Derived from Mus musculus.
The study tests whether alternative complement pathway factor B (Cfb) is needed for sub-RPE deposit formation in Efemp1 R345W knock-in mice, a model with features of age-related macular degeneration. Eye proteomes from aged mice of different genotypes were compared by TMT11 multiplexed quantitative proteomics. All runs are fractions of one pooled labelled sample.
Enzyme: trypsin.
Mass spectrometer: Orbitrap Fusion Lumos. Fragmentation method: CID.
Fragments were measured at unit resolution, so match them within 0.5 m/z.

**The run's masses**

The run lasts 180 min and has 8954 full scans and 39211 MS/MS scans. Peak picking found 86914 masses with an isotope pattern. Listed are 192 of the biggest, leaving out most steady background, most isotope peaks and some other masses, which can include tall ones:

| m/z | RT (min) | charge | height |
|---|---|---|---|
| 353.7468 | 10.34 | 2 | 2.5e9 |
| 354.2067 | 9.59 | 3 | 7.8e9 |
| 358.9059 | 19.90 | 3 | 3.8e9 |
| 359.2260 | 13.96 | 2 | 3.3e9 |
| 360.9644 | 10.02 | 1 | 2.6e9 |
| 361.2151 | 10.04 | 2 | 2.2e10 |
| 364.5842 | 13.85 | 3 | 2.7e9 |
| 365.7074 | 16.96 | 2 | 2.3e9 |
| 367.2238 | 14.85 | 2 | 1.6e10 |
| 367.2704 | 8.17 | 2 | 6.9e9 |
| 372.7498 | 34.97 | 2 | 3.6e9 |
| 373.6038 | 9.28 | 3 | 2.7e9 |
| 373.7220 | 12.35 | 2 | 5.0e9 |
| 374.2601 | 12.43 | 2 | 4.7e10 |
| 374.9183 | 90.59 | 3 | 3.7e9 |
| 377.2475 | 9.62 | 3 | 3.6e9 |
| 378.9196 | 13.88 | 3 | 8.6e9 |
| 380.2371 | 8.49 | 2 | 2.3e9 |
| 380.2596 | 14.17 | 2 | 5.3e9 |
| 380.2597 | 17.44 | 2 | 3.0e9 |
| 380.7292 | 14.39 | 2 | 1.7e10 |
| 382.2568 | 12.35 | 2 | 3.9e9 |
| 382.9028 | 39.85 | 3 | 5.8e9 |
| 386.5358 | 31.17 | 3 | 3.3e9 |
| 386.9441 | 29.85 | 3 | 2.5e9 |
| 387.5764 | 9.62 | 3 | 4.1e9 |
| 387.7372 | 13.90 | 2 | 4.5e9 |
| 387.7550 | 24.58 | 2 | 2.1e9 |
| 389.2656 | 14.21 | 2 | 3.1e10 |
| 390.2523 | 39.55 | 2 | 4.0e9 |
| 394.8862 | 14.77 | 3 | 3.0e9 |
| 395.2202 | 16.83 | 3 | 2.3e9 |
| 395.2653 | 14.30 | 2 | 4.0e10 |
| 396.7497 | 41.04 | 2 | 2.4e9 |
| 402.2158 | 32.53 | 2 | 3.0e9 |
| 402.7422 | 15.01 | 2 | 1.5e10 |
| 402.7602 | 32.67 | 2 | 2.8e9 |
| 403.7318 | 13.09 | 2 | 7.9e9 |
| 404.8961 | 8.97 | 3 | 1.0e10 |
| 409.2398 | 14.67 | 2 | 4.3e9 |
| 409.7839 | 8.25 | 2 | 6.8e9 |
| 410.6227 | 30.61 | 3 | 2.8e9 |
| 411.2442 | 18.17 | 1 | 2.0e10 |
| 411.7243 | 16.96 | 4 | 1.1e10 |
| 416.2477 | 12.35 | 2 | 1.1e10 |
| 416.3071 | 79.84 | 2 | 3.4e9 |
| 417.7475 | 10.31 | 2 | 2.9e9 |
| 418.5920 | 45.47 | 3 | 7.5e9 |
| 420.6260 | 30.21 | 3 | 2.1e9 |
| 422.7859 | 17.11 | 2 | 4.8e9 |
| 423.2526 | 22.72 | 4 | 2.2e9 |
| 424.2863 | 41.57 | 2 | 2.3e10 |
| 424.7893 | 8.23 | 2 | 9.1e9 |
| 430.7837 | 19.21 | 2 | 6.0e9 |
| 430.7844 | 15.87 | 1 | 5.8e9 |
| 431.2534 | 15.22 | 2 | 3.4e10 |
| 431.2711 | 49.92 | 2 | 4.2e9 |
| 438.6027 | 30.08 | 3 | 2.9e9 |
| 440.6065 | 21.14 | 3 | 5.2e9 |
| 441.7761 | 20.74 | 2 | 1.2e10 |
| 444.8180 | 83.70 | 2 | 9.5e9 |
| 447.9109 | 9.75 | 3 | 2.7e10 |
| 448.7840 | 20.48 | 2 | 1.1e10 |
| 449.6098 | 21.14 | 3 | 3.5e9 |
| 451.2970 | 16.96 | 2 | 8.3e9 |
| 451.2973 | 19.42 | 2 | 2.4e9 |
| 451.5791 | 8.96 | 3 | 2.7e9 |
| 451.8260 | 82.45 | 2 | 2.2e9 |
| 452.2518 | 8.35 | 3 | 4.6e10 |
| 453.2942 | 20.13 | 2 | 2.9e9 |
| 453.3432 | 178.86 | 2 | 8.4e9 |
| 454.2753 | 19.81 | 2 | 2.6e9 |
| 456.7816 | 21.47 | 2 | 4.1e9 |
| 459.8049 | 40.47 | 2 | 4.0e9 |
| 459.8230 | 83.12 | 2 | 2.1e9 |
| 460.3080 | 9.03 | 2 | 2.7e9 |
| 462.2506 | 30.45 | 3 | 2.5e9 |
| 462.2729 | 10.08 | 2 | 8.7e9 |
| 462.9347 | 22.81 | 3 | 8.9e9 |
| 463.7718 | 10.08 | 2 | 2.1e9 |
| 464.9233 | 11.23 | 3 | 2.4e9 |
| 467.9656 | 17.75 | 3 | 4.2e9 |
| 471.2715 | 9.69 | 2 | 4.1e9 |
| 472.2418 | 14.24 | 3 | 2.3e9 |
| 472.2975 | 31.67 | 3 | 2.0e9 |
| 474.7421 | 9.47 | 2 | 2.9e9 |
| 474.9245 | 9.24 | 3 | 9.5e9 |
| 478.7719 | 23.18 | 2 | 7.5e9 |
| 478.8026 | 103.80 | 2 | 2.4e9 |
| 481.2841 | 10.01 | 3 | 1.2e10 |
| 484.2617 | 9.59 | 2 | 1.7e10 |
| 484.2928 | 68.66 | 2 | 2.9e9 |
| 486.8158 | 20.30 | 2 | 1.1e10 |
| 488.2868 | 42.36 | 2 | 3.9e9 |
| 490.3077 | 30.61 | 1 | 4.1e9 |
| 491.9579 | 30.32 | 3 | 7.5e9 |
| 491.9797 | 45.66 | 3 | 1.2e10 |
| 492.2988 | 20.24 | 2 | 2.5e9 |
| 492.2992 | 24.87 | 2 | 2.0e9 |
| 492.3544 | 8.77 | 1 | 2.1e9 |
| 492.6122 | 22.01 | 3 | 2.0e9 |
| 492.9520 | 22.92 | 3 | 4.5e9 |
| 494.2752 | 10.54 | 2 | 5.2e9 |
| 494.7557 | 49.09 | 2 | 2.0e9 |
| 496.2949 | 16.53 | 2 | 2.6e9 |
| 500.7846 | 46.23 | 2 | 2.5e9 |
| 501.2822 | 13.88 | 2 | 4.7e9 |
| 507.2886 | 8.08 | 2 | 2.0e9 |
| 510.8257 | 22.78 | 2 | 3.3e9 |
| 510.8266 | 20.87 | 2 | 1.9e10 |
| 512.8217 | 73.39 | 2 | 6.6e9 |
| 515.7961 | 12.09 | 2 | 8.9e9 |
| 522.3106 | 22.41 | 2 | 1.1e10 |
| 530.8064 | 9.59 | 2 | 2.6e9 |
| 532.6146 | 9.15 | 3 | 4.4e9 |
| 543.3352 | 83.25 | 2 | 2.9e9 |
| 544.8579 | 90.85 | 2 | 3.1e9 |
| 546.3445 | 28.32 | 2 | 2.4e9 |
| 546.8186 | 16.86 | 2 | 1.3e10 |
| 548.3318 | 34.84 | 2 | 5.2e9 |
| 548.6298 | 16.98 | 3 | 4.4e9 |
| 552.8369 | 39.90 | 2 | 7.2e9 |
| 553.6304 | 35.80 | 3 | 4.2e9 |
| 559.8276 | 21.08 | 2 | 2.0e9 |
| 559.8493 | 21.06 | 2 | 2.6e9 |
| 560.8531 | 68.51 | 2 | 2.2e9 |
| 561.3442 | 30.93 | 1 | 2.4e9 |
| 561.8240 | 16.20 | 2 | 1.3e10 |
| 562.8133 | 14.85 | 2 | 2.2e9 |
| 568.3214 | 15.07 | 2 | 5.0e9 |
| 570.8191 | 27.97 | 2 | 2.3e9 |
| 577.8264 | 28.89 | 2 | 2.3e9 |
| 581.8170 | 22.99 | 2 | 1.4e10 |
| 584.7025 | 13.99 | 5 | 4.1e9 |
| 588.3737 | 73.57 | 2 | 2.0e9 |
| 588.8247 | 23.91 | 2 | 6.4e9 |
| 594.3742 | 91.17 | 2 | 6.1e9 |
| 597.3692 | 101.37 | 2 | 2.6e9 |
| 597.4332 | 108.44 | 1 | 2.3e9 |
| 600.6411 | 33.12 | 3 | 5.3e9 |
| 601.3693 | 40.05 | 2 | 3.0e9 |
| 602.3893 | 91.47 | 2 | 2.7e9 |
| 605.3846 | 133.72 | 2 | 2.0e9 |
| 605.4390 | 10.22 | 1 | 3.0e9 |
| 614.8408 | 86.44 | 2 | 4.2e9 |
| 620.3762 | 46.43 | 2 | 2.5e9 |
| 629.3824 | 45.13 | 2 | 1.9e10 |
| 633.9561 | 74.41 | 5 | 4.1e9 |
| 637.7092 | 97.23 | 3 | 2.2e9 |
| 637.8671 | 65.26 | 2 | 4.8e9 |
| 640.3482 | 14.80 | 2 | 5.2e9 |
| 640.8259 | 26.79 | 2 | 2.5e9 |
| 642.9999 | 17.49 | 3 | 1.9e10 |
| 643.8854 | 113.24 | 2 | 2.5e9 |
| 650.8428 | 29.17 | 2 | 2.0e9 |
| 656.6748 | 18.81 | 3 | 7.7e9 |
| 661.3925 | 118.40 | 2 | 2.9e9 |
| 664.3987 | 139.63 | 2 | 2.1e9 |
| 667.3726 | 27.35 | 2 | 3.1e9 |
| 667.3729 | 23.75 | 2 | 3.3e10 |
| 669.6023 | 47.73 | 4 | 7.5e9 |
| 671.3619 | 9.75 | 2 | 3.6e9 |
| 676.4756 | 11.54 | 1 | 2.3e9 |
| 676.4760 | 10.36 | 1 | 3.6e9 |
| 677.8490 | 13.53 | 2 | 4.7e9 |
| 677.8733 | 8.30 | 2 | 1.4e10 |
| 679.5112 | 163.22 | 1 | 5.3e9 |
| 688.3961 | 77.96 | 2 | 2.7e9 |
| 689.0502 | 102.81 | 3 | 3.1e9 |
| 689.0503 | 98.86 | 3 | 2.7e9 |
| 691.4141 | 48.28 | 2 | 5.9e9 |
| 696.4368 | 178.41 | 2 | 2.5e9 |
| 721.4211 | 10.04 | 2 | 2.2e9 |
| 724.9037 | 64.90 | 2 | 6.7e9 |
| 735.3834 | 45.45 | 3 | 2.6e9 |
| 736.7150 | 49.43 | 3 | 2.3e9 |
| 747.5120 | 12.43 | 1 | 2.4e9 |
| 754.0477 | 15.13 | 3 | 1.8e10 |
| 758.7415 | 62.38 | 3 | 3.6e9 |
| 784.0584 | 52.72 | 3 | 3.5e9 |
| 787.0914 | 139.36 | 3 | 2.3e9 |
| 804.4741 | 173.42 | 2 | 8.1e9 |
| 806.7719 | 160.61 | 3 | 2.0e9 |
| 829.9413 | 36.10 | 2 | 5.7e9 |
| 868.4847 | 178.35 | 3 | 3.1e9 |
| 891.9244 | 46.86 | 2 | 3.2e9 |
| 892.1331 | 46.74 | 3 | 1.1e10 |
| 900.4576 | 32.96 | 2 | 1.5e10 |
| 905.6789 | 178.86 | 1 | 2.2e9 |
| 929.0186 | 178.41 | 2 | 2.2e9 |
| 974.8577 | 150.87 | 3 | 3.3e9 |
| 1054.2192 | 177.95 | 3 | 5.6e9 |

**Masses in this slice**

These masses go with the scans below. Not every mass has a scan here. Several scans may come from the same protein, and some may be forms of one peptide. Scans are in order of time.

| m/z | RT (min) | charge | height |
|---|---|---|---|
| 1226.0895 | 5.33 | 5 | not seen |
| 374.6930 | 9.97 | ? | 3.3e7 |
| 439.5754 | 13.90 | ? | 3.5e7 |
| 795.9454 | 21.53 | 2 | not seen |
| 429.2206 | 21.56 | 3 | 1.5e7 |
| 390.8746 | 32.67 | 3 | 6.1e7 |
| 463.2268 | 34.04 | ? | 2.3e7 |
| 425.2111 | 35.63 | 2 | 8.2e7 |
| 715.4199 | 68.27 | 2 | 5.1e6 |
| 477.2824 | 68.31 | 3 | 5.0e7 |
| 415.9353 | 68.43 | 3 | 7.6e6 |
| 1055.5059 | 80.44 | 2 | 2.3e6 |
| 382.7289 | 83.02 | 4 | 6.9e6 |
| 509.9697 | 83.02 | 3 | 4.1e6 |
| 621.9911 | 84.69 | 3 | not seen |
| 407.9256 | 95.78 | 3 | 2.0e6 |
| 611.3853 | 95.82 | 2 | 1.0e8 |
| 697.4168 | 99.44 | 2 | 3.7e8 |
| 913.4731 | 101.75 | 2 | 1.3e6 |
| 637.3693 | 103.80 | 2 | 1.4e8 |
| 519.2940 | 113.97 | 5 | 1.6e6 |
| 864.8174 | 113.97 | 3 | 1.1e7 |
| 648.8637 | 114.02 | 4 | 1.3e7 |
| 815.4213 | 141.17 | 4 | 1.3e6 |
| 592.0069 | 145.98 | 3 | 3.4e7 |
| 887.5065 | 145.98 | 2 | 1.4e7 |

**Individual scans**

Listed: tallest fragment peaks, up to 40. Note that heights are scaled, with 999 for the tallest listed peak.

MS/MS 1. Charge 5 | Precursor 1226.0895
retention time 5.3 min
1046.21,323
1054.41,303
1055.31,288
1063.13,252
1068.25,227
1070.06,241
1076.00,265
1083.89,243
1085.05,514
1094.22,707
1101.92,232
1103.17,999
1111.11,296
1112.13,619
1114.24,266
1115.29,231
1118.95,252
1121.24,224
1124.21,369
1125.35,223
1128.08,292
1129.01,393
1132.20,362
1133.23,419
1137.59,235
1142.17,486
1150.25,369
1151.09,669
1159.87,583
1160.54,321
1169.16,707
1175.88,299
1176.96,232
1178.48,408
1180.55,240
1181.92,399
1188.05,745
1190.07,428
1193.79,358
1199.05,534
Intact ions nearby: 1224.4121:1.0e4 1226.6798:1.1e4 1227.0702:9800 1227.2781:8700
Ranked matches: none found

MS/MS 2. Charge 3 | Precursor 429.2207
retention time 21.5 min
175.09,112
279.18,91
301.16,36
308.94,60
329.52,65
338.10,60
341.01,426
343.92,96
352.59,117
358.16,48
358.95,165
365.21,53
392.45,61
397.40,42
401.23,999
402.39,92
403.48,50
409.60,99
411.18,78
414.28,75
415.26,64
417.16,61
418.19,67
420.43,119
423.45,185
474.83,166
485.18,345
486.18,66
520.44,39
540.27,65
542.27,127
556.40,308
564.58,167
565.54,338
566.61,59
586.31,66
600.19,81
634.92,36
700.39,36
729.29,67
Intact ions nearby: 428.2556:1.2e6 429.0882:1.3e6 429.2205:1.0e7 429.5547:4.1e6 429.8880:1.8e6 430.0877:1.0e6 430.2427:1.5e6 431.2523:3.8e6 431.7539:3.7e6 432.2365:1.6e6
Ranked matches:
1. (tmt)-NGREDFYR 0.99
Source protein: Tenascin (Tnc, Q80YX1)
Annotation: [(175.09, "y1"), (279.18, "b3²⁺"), (338.10, "y2"), (343.92, "b4²⁺"), (365.21, "y5²⁺"), (401.23, "b2 or b5²⁺"), (423.45, "precursor-H2O³⁺"), (474.83, "b6²⁺"), (485.18, "y3"), (486.18, "y3 M+1"), (540.27, "b3-NH3"), (556.40, "b7²⁺"), (600.19, "y4"), (729.29, "y5")]

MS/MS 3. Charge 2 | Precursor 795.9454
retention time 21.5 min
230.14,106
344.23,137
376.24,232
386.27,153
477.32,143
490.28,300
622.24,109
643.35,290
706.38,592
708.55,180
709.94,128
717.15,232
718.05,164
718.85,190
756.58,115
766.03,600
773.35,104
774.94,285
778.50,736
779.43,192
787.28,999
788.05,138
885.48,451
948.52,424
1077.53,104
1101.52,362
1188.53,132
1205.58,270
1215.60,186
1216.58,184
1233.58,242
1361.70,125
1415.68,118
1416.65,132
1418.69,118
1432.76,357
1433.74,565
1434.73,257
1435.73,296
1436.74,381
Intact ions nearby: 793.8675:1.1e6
Ranked matches:
1. (tmt)-RQELESENK(tmt) 0.99
Source protein: Unconventional myosin-Va (Myo5a, Q99104) (or a close relative)
Annotation: [(376.24, "y1"), (386.27, "b1"), (490.28, "y2"), (643.35, "b3"), (706.38, "y4"), (756.58, "b4"), (787.28, "precursor-H2O²⁺"), (885.48, "b5"), (948.52, "y6"), (1077.53, "y7"), (1101.52, "b7"), (1188.53, "y8-NH3"), (1205.58, "y8"), (1215.60, "b8")]

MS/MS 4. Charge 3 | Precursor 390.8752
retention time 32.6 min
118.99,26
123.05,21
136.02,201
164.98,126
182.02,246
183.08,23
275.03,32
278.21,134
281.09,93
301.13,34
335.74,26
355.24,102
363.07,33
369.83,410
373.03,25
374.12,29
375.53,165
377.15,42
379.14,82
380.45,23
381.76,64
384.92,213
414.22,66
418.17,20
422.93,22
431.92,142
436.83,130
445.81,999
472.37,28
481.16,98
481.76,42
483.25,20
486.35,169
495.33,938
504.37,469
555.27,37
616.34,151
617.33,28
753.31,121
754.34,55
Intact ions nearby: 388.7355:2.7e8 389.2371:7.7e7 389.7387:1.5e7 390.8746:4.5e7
Ranked matches:
1. (tmt)-ALSDHHVY 0.99
Source protein: Fructose-bisphosphate aldolase A (Aldoa, P05064) (or a close relative)
Annotation: [(136.02, "Y immonium"), (164.98, "y1-NH3"), (182.02, "y1"), (278.21, "y4²⁺"), (281.09, "y2"), (301.13, "b1"), (335.74, "y5²⁺"), (377.15, "b5²⁺"), (379.14, "y6²⁺"), (384.92, "precursor-H2O³⁺"), (414.22, "b2"), (418.17, "y3"), (436.83, "b6-H2O²⁺"), (445.81, "b6²⁺"), (483.25, "b3-H2O"), (486.35, "b7-H2O²⁺"), (495.33, "b7²⁺"), (555.27, "y4"), (616.34, "b4"), (617.33, "b4 M+1"), (753.31, "b5"), (754.34, "b5 M+1")]

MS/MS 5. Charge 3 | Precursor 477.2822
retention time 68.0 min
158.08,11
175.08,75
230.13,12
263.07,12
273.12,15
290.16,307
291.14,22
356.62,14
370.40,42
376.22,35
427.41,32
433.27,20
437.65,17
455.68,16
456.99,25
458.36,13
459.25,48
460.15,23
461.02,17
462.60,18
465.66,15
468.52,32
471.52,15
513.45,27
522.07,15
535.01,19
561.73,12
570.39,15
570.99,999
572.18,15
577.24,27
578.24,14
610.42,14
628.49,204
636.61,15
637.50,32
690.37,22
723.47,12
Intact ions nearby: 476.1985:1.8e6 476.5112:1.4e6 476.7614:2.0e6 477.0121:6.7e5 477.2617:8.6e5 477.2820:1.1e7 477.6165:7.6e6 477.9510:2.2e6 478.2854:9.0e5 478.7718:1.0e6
Ranked matches:
1. (tmt)-RQLLLTADDR 0.99
Source protein: Fructose-bisphosphate aldolase A (Aldoa, P05064)
Annotation: [(175.08, "y1"), (290.16, "y2"), (427.41, "b5²⁺"), (513.45, "b7²⁺"), (570.99, "b8²⁺"), (577.24, "y5"), (628.49, "b9²⁺"), (690.37, "y6")]

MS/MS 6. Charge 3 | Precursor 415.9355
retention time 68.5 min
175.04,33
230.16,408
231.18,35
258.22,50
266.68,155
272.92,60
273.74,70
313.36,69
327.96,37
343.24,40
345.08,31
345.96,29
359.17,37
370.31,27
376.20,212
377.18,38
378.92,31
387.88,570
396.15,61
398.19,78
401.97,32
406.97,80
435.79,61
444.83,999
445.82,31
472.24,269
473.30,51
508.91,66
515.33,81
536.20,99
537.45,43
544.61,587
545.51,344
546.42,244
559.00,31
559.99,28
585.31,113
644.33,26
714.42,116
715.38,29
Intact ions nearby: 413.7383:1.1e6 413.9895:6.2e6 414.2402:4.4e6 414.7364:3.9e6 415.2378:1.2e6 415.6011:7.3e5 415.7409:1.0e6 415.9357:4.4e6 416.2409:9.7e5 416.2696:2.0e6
Ranked matches:
1. (tmt)-QTLNAIK(tmt) 0.75
Source protein: Eukaryotic translation initiation factor 5B (Eif5b, Q05D44), if the peptide is right
Annotation: [(230.16, "b2²⁺"), (376.20, "y1"), (377.18, "y1 M+1"), (444.83, "y6²⁺"), (472.24, "y2-NH3"), (473.30, "y2-NH3 M+1"), (544.61, "a3")]

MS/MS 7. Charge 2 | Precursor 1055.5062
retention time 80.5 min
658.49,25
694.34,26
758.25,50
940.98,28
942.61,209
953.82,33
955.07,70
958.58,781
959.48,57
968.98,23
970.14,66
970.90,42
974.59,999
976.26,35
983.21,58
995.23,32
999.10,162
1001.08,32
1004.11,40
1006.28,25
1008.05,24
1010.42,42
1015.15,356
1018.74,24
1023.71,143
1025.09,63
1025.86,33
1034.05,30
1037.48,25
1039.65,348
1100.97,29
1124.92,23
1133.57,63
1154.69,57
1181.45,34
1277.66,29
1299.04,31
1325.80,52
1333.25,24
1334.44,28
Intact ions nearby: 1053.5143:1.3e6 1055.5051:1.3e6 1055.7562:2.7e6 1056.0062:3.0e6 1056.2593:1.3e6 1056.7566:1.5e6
Ranked matches: no confident match

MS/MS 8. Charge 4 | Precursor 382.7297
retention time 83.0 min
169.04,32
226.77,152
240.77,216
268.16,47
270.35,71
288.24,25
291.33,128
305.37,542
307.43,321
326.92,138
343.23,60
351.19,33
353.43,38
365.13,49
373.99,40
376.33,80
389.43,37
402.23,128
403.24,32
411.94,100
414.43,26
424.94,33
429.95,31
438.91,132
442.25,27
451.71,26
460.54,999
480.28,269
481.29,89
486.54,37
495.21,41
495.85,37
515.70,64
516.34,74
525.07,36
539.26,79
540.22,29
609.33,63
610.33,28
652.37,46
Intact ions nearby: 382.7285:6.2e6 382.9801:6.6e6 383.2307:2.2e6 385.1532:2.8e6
Ranked matches:
1. (tmt)-LHEPAVLHNLR 0.99
Source protein: Unconventional myosin-Va (Myo5a, Q99104)
Annotation: [(240.77, "b2²⁺"), (288.24, "y2"), (305.37, "b3²⁺"), (307.43, "y8³⁺"), (326.92, "y5²⁺"), (343.23, "b1"), (402.23, "y3"), (403.24, "y3 M+1"), (411.94, "y7²⁺"), (438.91, "b6²⁺"), (460.54, "y8²⁺"), (480.28, "b2"), (481.29, "b2 M+1"), (539.26, "y4"), (540.22, "y4 M+1"), (609.33, "b3"), (610.33, "b3 M+1"), (652.37, "y5")]

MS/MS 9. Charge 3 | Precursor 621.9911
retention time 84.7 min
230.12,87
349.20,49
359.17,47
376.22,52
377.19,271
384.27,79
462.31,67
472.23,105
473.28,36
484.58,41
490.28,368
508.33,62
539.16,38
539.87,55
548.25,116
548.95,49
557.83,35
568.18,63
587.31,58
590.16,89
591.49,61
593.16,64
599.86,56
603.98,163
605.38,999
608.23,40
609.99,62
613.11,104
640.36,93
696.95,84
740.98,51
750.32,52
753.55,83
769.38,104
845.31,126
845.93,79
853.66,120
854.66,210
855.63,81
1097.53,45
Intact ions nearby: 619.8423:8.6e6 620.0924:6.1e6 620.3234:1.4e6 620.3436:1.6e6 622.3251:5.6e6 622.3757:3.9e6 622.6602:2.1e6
Ranked matches:
1. (tmt)-ELPAEQAEYC(cam)IRR 0.99
Source protein: Alpha-actinin-3 (Actn3, O88990)
Annotation: [(359.17, "b1"), (384.27, "y5²⁺"), (472.23, "b2"), (473.28, "b2 M+1"), (548.25, "y8²⁺"), (587.31, "y4-NH3"), (613.11, "y9²⁺"), (640.36, "b4"), (696.95, "y11²⁺"), (750.32, "y5-NH3"), (753.55, "y12²⁺"), (769.38, "b5"), (845.31, "b12²⁺"), (1097.53, "b8")]

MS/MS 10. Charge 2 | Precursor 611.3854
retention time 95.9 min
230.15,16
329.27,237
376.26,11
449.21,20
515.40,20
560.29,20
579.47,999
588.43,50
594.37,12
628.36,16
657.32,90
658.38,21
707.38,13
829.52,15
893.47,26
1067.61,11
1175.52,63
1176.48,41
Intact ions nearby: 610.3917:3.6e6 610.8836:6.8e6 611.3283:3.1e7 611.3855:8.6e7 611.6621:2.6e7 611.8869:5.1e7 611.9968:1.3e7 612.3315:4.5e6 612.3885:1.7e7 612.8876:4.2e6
Ranked matches:
1. (tmt)-VSVIAM(ox)K(tmt) 0.90
Source protein: Tenascin (Tnc, Q80YX1)
Annotation: [(329.27, "b1"), (376.26, "y1"), (515.40, "b3"), (594.37, "y3"), (628.36, "b4"), (707.38, "y4"), (893.47, "y6")]

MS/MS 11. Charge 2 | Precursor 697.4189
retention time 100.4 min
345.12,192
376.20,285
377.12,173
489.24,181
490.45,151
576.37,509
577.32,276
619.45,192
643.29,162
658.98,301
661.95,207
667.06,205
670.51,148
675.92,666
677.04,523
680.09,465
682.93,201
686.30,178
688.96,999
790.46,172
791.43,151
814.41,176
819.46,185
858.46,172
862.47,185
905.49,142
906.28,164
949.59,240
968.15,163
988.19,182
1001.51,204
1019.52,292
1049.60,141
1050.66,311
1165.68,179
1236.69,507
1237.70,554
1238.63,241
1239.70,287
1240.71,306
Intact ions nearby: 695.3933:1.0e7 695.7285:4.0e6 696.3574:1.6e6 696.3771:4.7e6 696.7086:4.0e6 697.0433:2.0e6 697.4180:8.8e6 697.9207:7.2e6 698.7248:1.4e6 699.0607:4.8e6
Ranked matches:
1. (tmt)-DTSATLSLK(tmt) 0.95
Source protein: Nascent polypeptide-associated complex subunit alpha, muscle-specific form (Naca, P70670)
Annotation: [(345.12, "b1"), (376.20, "y1"), (489.24, "y2"), (576.37, "y3"), (790.46, "y5"), (905.49, "b7"), (1049.60, "y8")]

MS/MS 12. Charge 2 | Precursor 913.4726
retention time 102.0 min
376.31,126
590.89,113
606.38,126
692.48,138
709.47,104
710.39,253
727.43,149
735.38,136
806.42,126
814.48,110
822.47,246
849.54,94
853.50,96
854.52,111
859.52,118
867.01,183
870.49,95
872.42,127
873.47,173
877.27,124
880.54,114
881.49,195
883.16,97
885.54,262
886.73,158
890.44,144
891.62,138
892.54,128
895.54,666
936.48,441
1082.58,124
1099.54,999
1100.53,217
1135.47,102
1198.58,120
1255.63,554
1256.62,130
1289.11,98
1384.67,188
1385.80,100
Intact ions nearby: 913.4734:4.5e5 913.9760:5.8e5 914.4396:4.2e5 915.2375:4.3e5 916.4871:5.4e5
Ranked matches:
1. LTNLEGVYNSETEK(tmt) 0.99
Source protein: Unconventional myosin-Va (Myo5a, Q99104)
Annotation: [(376.31, "y1"), (606.38, "y3"), (709.47, "b7-H2O"), (710.39, "b7-NH3"), (727.43, "b7"), (735.38, "y4"), (806.42, "y12²⁺"), (822.47, "y5"), (872.42, "b8-H2O"), (873.47, "b8-NH3"), (890.44, "b8"), (936.48, "y6"), (1099.54, "y7"), (1100.53, "y7 M+1"), (1198.58, "y8"), (1255.63, "y9"), (1256.62, "y9 M+1"), (1384.67, "y10"), (1385.80, "y10 M+1")]

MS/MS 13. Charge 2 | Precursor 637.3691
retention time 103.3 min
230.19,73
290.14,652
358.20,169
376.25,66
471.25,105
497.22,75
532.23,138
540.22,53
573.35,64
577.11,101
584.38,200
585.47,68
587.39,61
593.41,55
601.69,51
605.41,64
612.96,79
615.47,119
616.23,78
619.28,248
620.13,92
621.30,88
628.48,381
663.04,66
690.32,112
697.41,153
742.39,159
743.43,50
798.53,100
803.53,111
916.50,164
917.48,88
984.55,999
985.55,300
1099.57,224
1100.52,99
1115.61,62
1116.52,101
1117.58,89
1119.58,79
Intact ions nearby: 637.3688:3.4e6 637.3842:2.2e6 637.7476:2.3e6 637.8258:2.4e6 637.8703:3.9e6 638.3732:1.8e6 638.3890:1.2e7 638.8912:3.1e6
Relative to scan 5, the neutral mass is about 156.10 Da lighter. Recurring here: scan 5's y2, y5 and y6.
Ranked matches:
1. (tmt)-QLLLTADDR 0.99
Source protein: Fructose-bisphosphate aldolase A (Aldoa, P05064)
Annotation: [(290.14, "y2"), (358.20, "b1"), (471.25, "b2"), (577.11, "y5"), (584.38, "b3"), (585.47, "b3 M+1"), (628.48, "precursor-H2O²⁺"), (690.32, "y6"), (697.41, "b4"), (798.53, "b5"), (803.53, "y7"), (916.50, "y8"), (917.48, "y8 M+1"), (984.55, "b7"), (985.55, "b7 M+1"), (1099.57, "b8"), (1100.52, "b8 M+1")]

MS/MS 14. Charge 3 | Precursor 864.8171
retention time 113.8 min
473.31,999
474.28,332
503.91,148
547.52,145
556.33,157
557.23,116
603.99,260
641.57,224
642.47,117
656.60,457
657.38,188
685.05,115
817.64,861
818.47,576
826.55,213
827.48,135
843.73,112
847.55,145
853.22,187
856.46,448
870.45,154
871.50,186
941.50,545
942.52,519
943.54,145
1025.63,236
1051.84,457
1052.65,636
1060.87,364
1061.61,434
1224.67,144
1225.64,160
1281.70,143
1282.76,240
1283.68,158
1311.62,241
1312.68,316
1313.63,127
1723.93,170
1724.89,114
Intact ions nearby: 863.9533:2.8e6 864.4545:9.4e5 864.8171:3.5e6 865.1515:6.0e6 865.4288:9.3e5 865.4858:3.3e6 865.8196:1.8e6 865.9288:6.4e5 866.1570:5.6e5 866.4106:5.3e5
Ranked matches:
1. (tmt)-SPAAPAAASASLSPATAAPQTAPK(tmt) 0.90
Source protein: Nascent polypeptide-associated complex subunit alpha, muscle-specific form (Naca, P70670)
Annotation: [(473.31, "y2"), (474.28, "y2 M+1"), (556.33, "b4"), (603.99, "b12-H2O²⁺"), (641.57, "y11²⁺"), (656.60, "b13²⁺"), (685.05, "y12²⁺"), (817.64, "b17-H2O²⁺"), (826.55, "b17²⁺"), (870.45, "y6"), (941.50, "y7"), (1051.84, "b22-H2O²⁺"), (1060.87, "b22²⁺"), (1224.67, "b12"), (1281.70, "y11"), (1311.62, "b13")]

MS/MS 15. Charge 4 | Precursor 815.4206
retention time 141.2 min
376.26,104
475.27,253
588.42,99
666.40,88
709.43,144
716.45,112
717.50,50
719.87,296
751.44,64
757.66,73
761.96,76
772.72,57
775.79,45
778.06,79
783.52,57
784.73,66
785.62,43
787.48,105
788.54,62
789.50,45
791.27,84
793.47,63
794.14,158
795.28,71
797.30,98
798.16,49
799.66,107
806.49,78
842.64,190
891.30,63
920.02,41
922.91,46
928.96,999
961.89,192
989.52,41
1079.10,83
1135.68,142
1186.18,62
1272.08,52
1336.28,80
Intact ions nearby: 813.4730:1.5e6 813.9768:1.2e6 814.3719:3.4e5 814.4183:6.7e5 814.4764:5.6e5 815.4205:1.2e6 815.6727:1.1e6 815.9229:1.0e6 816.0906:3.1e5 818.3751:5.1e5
Ranked matches:
1. (tmt)-K(tmt)TDDDAEAIC(cam)SM(ox)C(cam)NALTTAQIVK(tmt) 0.99
Source protein: Unconventional myosin-Va (Myo5a, Q99104)
Annotation: [(376.26, "y1"), (475.27, "y2"), (588.42, "y3"), (709.43, "b9²⁺"), (716.45, "y4"), (717.50, "y4 M+1"), (787.48, "y5"), (788.54, "y5 M+1"), (928.96, "b21³⁺"), (989.52, "y7"), (1079.10, "b15²⁺"), (1135.68, "b16²⁺"), (1186.18, "b17²⁺"), (1272.08, "b19²⁺"), (1336.28, "b20²⁺")]

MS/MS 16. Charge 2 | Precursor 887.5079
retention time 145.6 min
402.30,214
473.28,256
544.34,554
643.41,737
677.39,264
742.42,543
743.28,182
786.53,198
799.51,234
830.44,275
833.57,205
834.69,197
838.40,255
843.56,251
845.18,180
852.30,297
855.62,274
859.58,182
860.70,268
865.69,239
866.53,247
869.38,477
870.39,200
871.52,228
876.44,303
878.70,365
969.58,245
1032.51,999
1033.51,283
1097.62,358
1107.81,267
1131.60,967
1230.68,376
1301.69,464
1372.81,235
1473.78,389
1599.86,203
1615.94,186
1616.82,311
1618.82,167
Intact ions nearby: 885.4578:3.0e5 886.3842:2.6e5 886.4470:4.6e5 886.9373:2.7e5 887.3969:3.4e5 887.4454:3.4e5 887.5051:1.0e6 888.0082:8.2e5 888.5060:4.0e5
Ranked matches:
1. (tmt)-ATAAVVGVAQPYLER 0.99
Source protein: Cartilage intermediate layer protein 2 (Cilp2, D3Z7H8)
Annotation: [(402.30, "b2"), (473.28, "b3"), (544.34, "b4"), (643.41, "b5"), (677.39, "y5"), (742.42, "b6"), (743.28, "b6 M+1"), (799.51, "b7"), (876.44, "y7"), (878.70, "precursor-H2O²⁺"), (969.58, "b9"), (1032.51, "y9"), (1033.51, "y9 M+1"), (1097.62, "b10"), (1131.60, "y10"), (1230.68, "y11"), (1301.69, "y12"), (1372.81, "y13"), (1473.78, "y14"), (1599.86, "b14")]

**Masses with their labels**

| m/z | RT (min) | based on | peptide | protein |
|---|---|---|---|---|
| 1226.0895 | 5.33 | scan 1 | unknown | - |
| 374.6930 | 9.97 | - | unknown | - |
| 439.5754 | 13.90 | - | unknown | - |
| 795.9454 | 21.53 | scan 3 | (tmt)-RQELESENK(tmt) | Myo5a (or a close relative) |
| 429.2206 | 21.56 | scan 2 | (tmt)-NGREDFYR | Tnc |
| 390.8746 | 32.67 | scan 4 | (tmt)-ALSDHHVY | Aldoa (or a close relative) |
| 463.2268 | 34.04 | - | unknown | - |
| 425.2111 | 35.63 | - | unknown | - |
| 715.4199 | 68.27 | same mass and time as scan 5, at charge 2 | (tmt)-RQLLLTADDR | Aldoa |
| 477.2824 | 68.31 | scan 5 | (tmt)-RQLLLTADDR | Aldoa |
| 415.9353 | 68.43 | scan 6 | (tmt)-QTLNAIK(tmt) (uncertain) | Eif5b, if the peptide is right |
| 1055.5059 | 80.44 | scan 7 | unknown | - |
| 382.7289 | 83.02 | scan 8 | (tmt)-LHEPAVLHNLR | Myo5a |
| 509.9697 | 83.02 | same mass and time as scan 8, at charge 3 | (tmt)-LHEPAVLHNLR | Myo5a |
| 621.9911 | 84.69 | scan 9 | (tmt)-ELPAEQAEYC(cam)IRR | Actn3 |
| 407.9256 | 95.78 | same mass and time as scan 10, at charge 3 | (tmt)-VSVIAM(ox)K(tmt) | Tnc |
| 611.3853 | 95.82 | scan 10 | (tmt)-VSVIAM(ox)K(tmt) | Tnc |
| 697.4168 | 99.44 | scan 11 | (tmt)-DTSATLSLK(tmt) | Naca |
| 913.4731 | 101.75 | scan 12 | LTNLEGVYNSETEK(tmt) | Myo5a |
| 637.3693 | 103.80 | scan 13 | (tmt)-QLLLTADDR | Aldoa |
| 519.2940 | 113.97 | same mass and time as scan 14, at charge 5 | (tmt)-SPAAPAAASASLSPATAAPQTAPK(tmt) | Naca |
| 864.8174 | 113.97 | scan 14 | (tmt)-SPAAPAAASASLSPATAAPQTAPK(tmt) | Naca |
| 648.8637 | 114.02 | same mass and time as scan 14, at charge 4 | (tmt)-SPAAPAAASASLSPATAAPQTAPK(tmt) | Naca |
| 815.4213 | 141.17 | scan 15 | (tmt)-K(tmt)TDDDAEAIC(cam)SM(ox)C(cam)NALTTAQIVK(tmt) | Myo5a |
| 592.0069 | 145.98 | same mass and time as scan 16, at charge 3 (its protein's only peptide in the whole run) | (tmt)-ATAAVVGVAQPYLER | Cilp2 (rests on one peptide) |
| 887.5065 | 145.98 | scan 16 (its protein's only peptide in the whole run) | (tmt)-ATAAVVGVAQPYLER | Cilp2 (rests on one peptide) |

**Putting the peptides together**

- Scans 2 and 10: 2 peptides of Tenascin (Tnc, Q80YX1). These scans cover residues 1686-1692 and 1940-1947 of its 2110 residues.
- Scans 3, 8, 12 and 15: 4 peptides of Unconventional myosin-Va (Myo5a, Q99104). These scans cover residues 80-90, 950-963, 1208-1216 and 1757-1779 of its 1853 residues. 1 of the peptides could also come from a close relative.
- Scans 4, 5 and 13: 3 peptides of Fructose-bisphosphate aldolase A (Aldoa, P05064). These scans cover residues 60-69 and 216-223 of its 364 residues. 1 of the peptides could also come from a close relative.
- Scans 11 and 14: 2 peptides of Nascent polypeptide-associated complex subunit alpha, muscle-specific form (Naca, P70670). These scans cover residues 834-842 and 1647-1670 of its 2187 residues.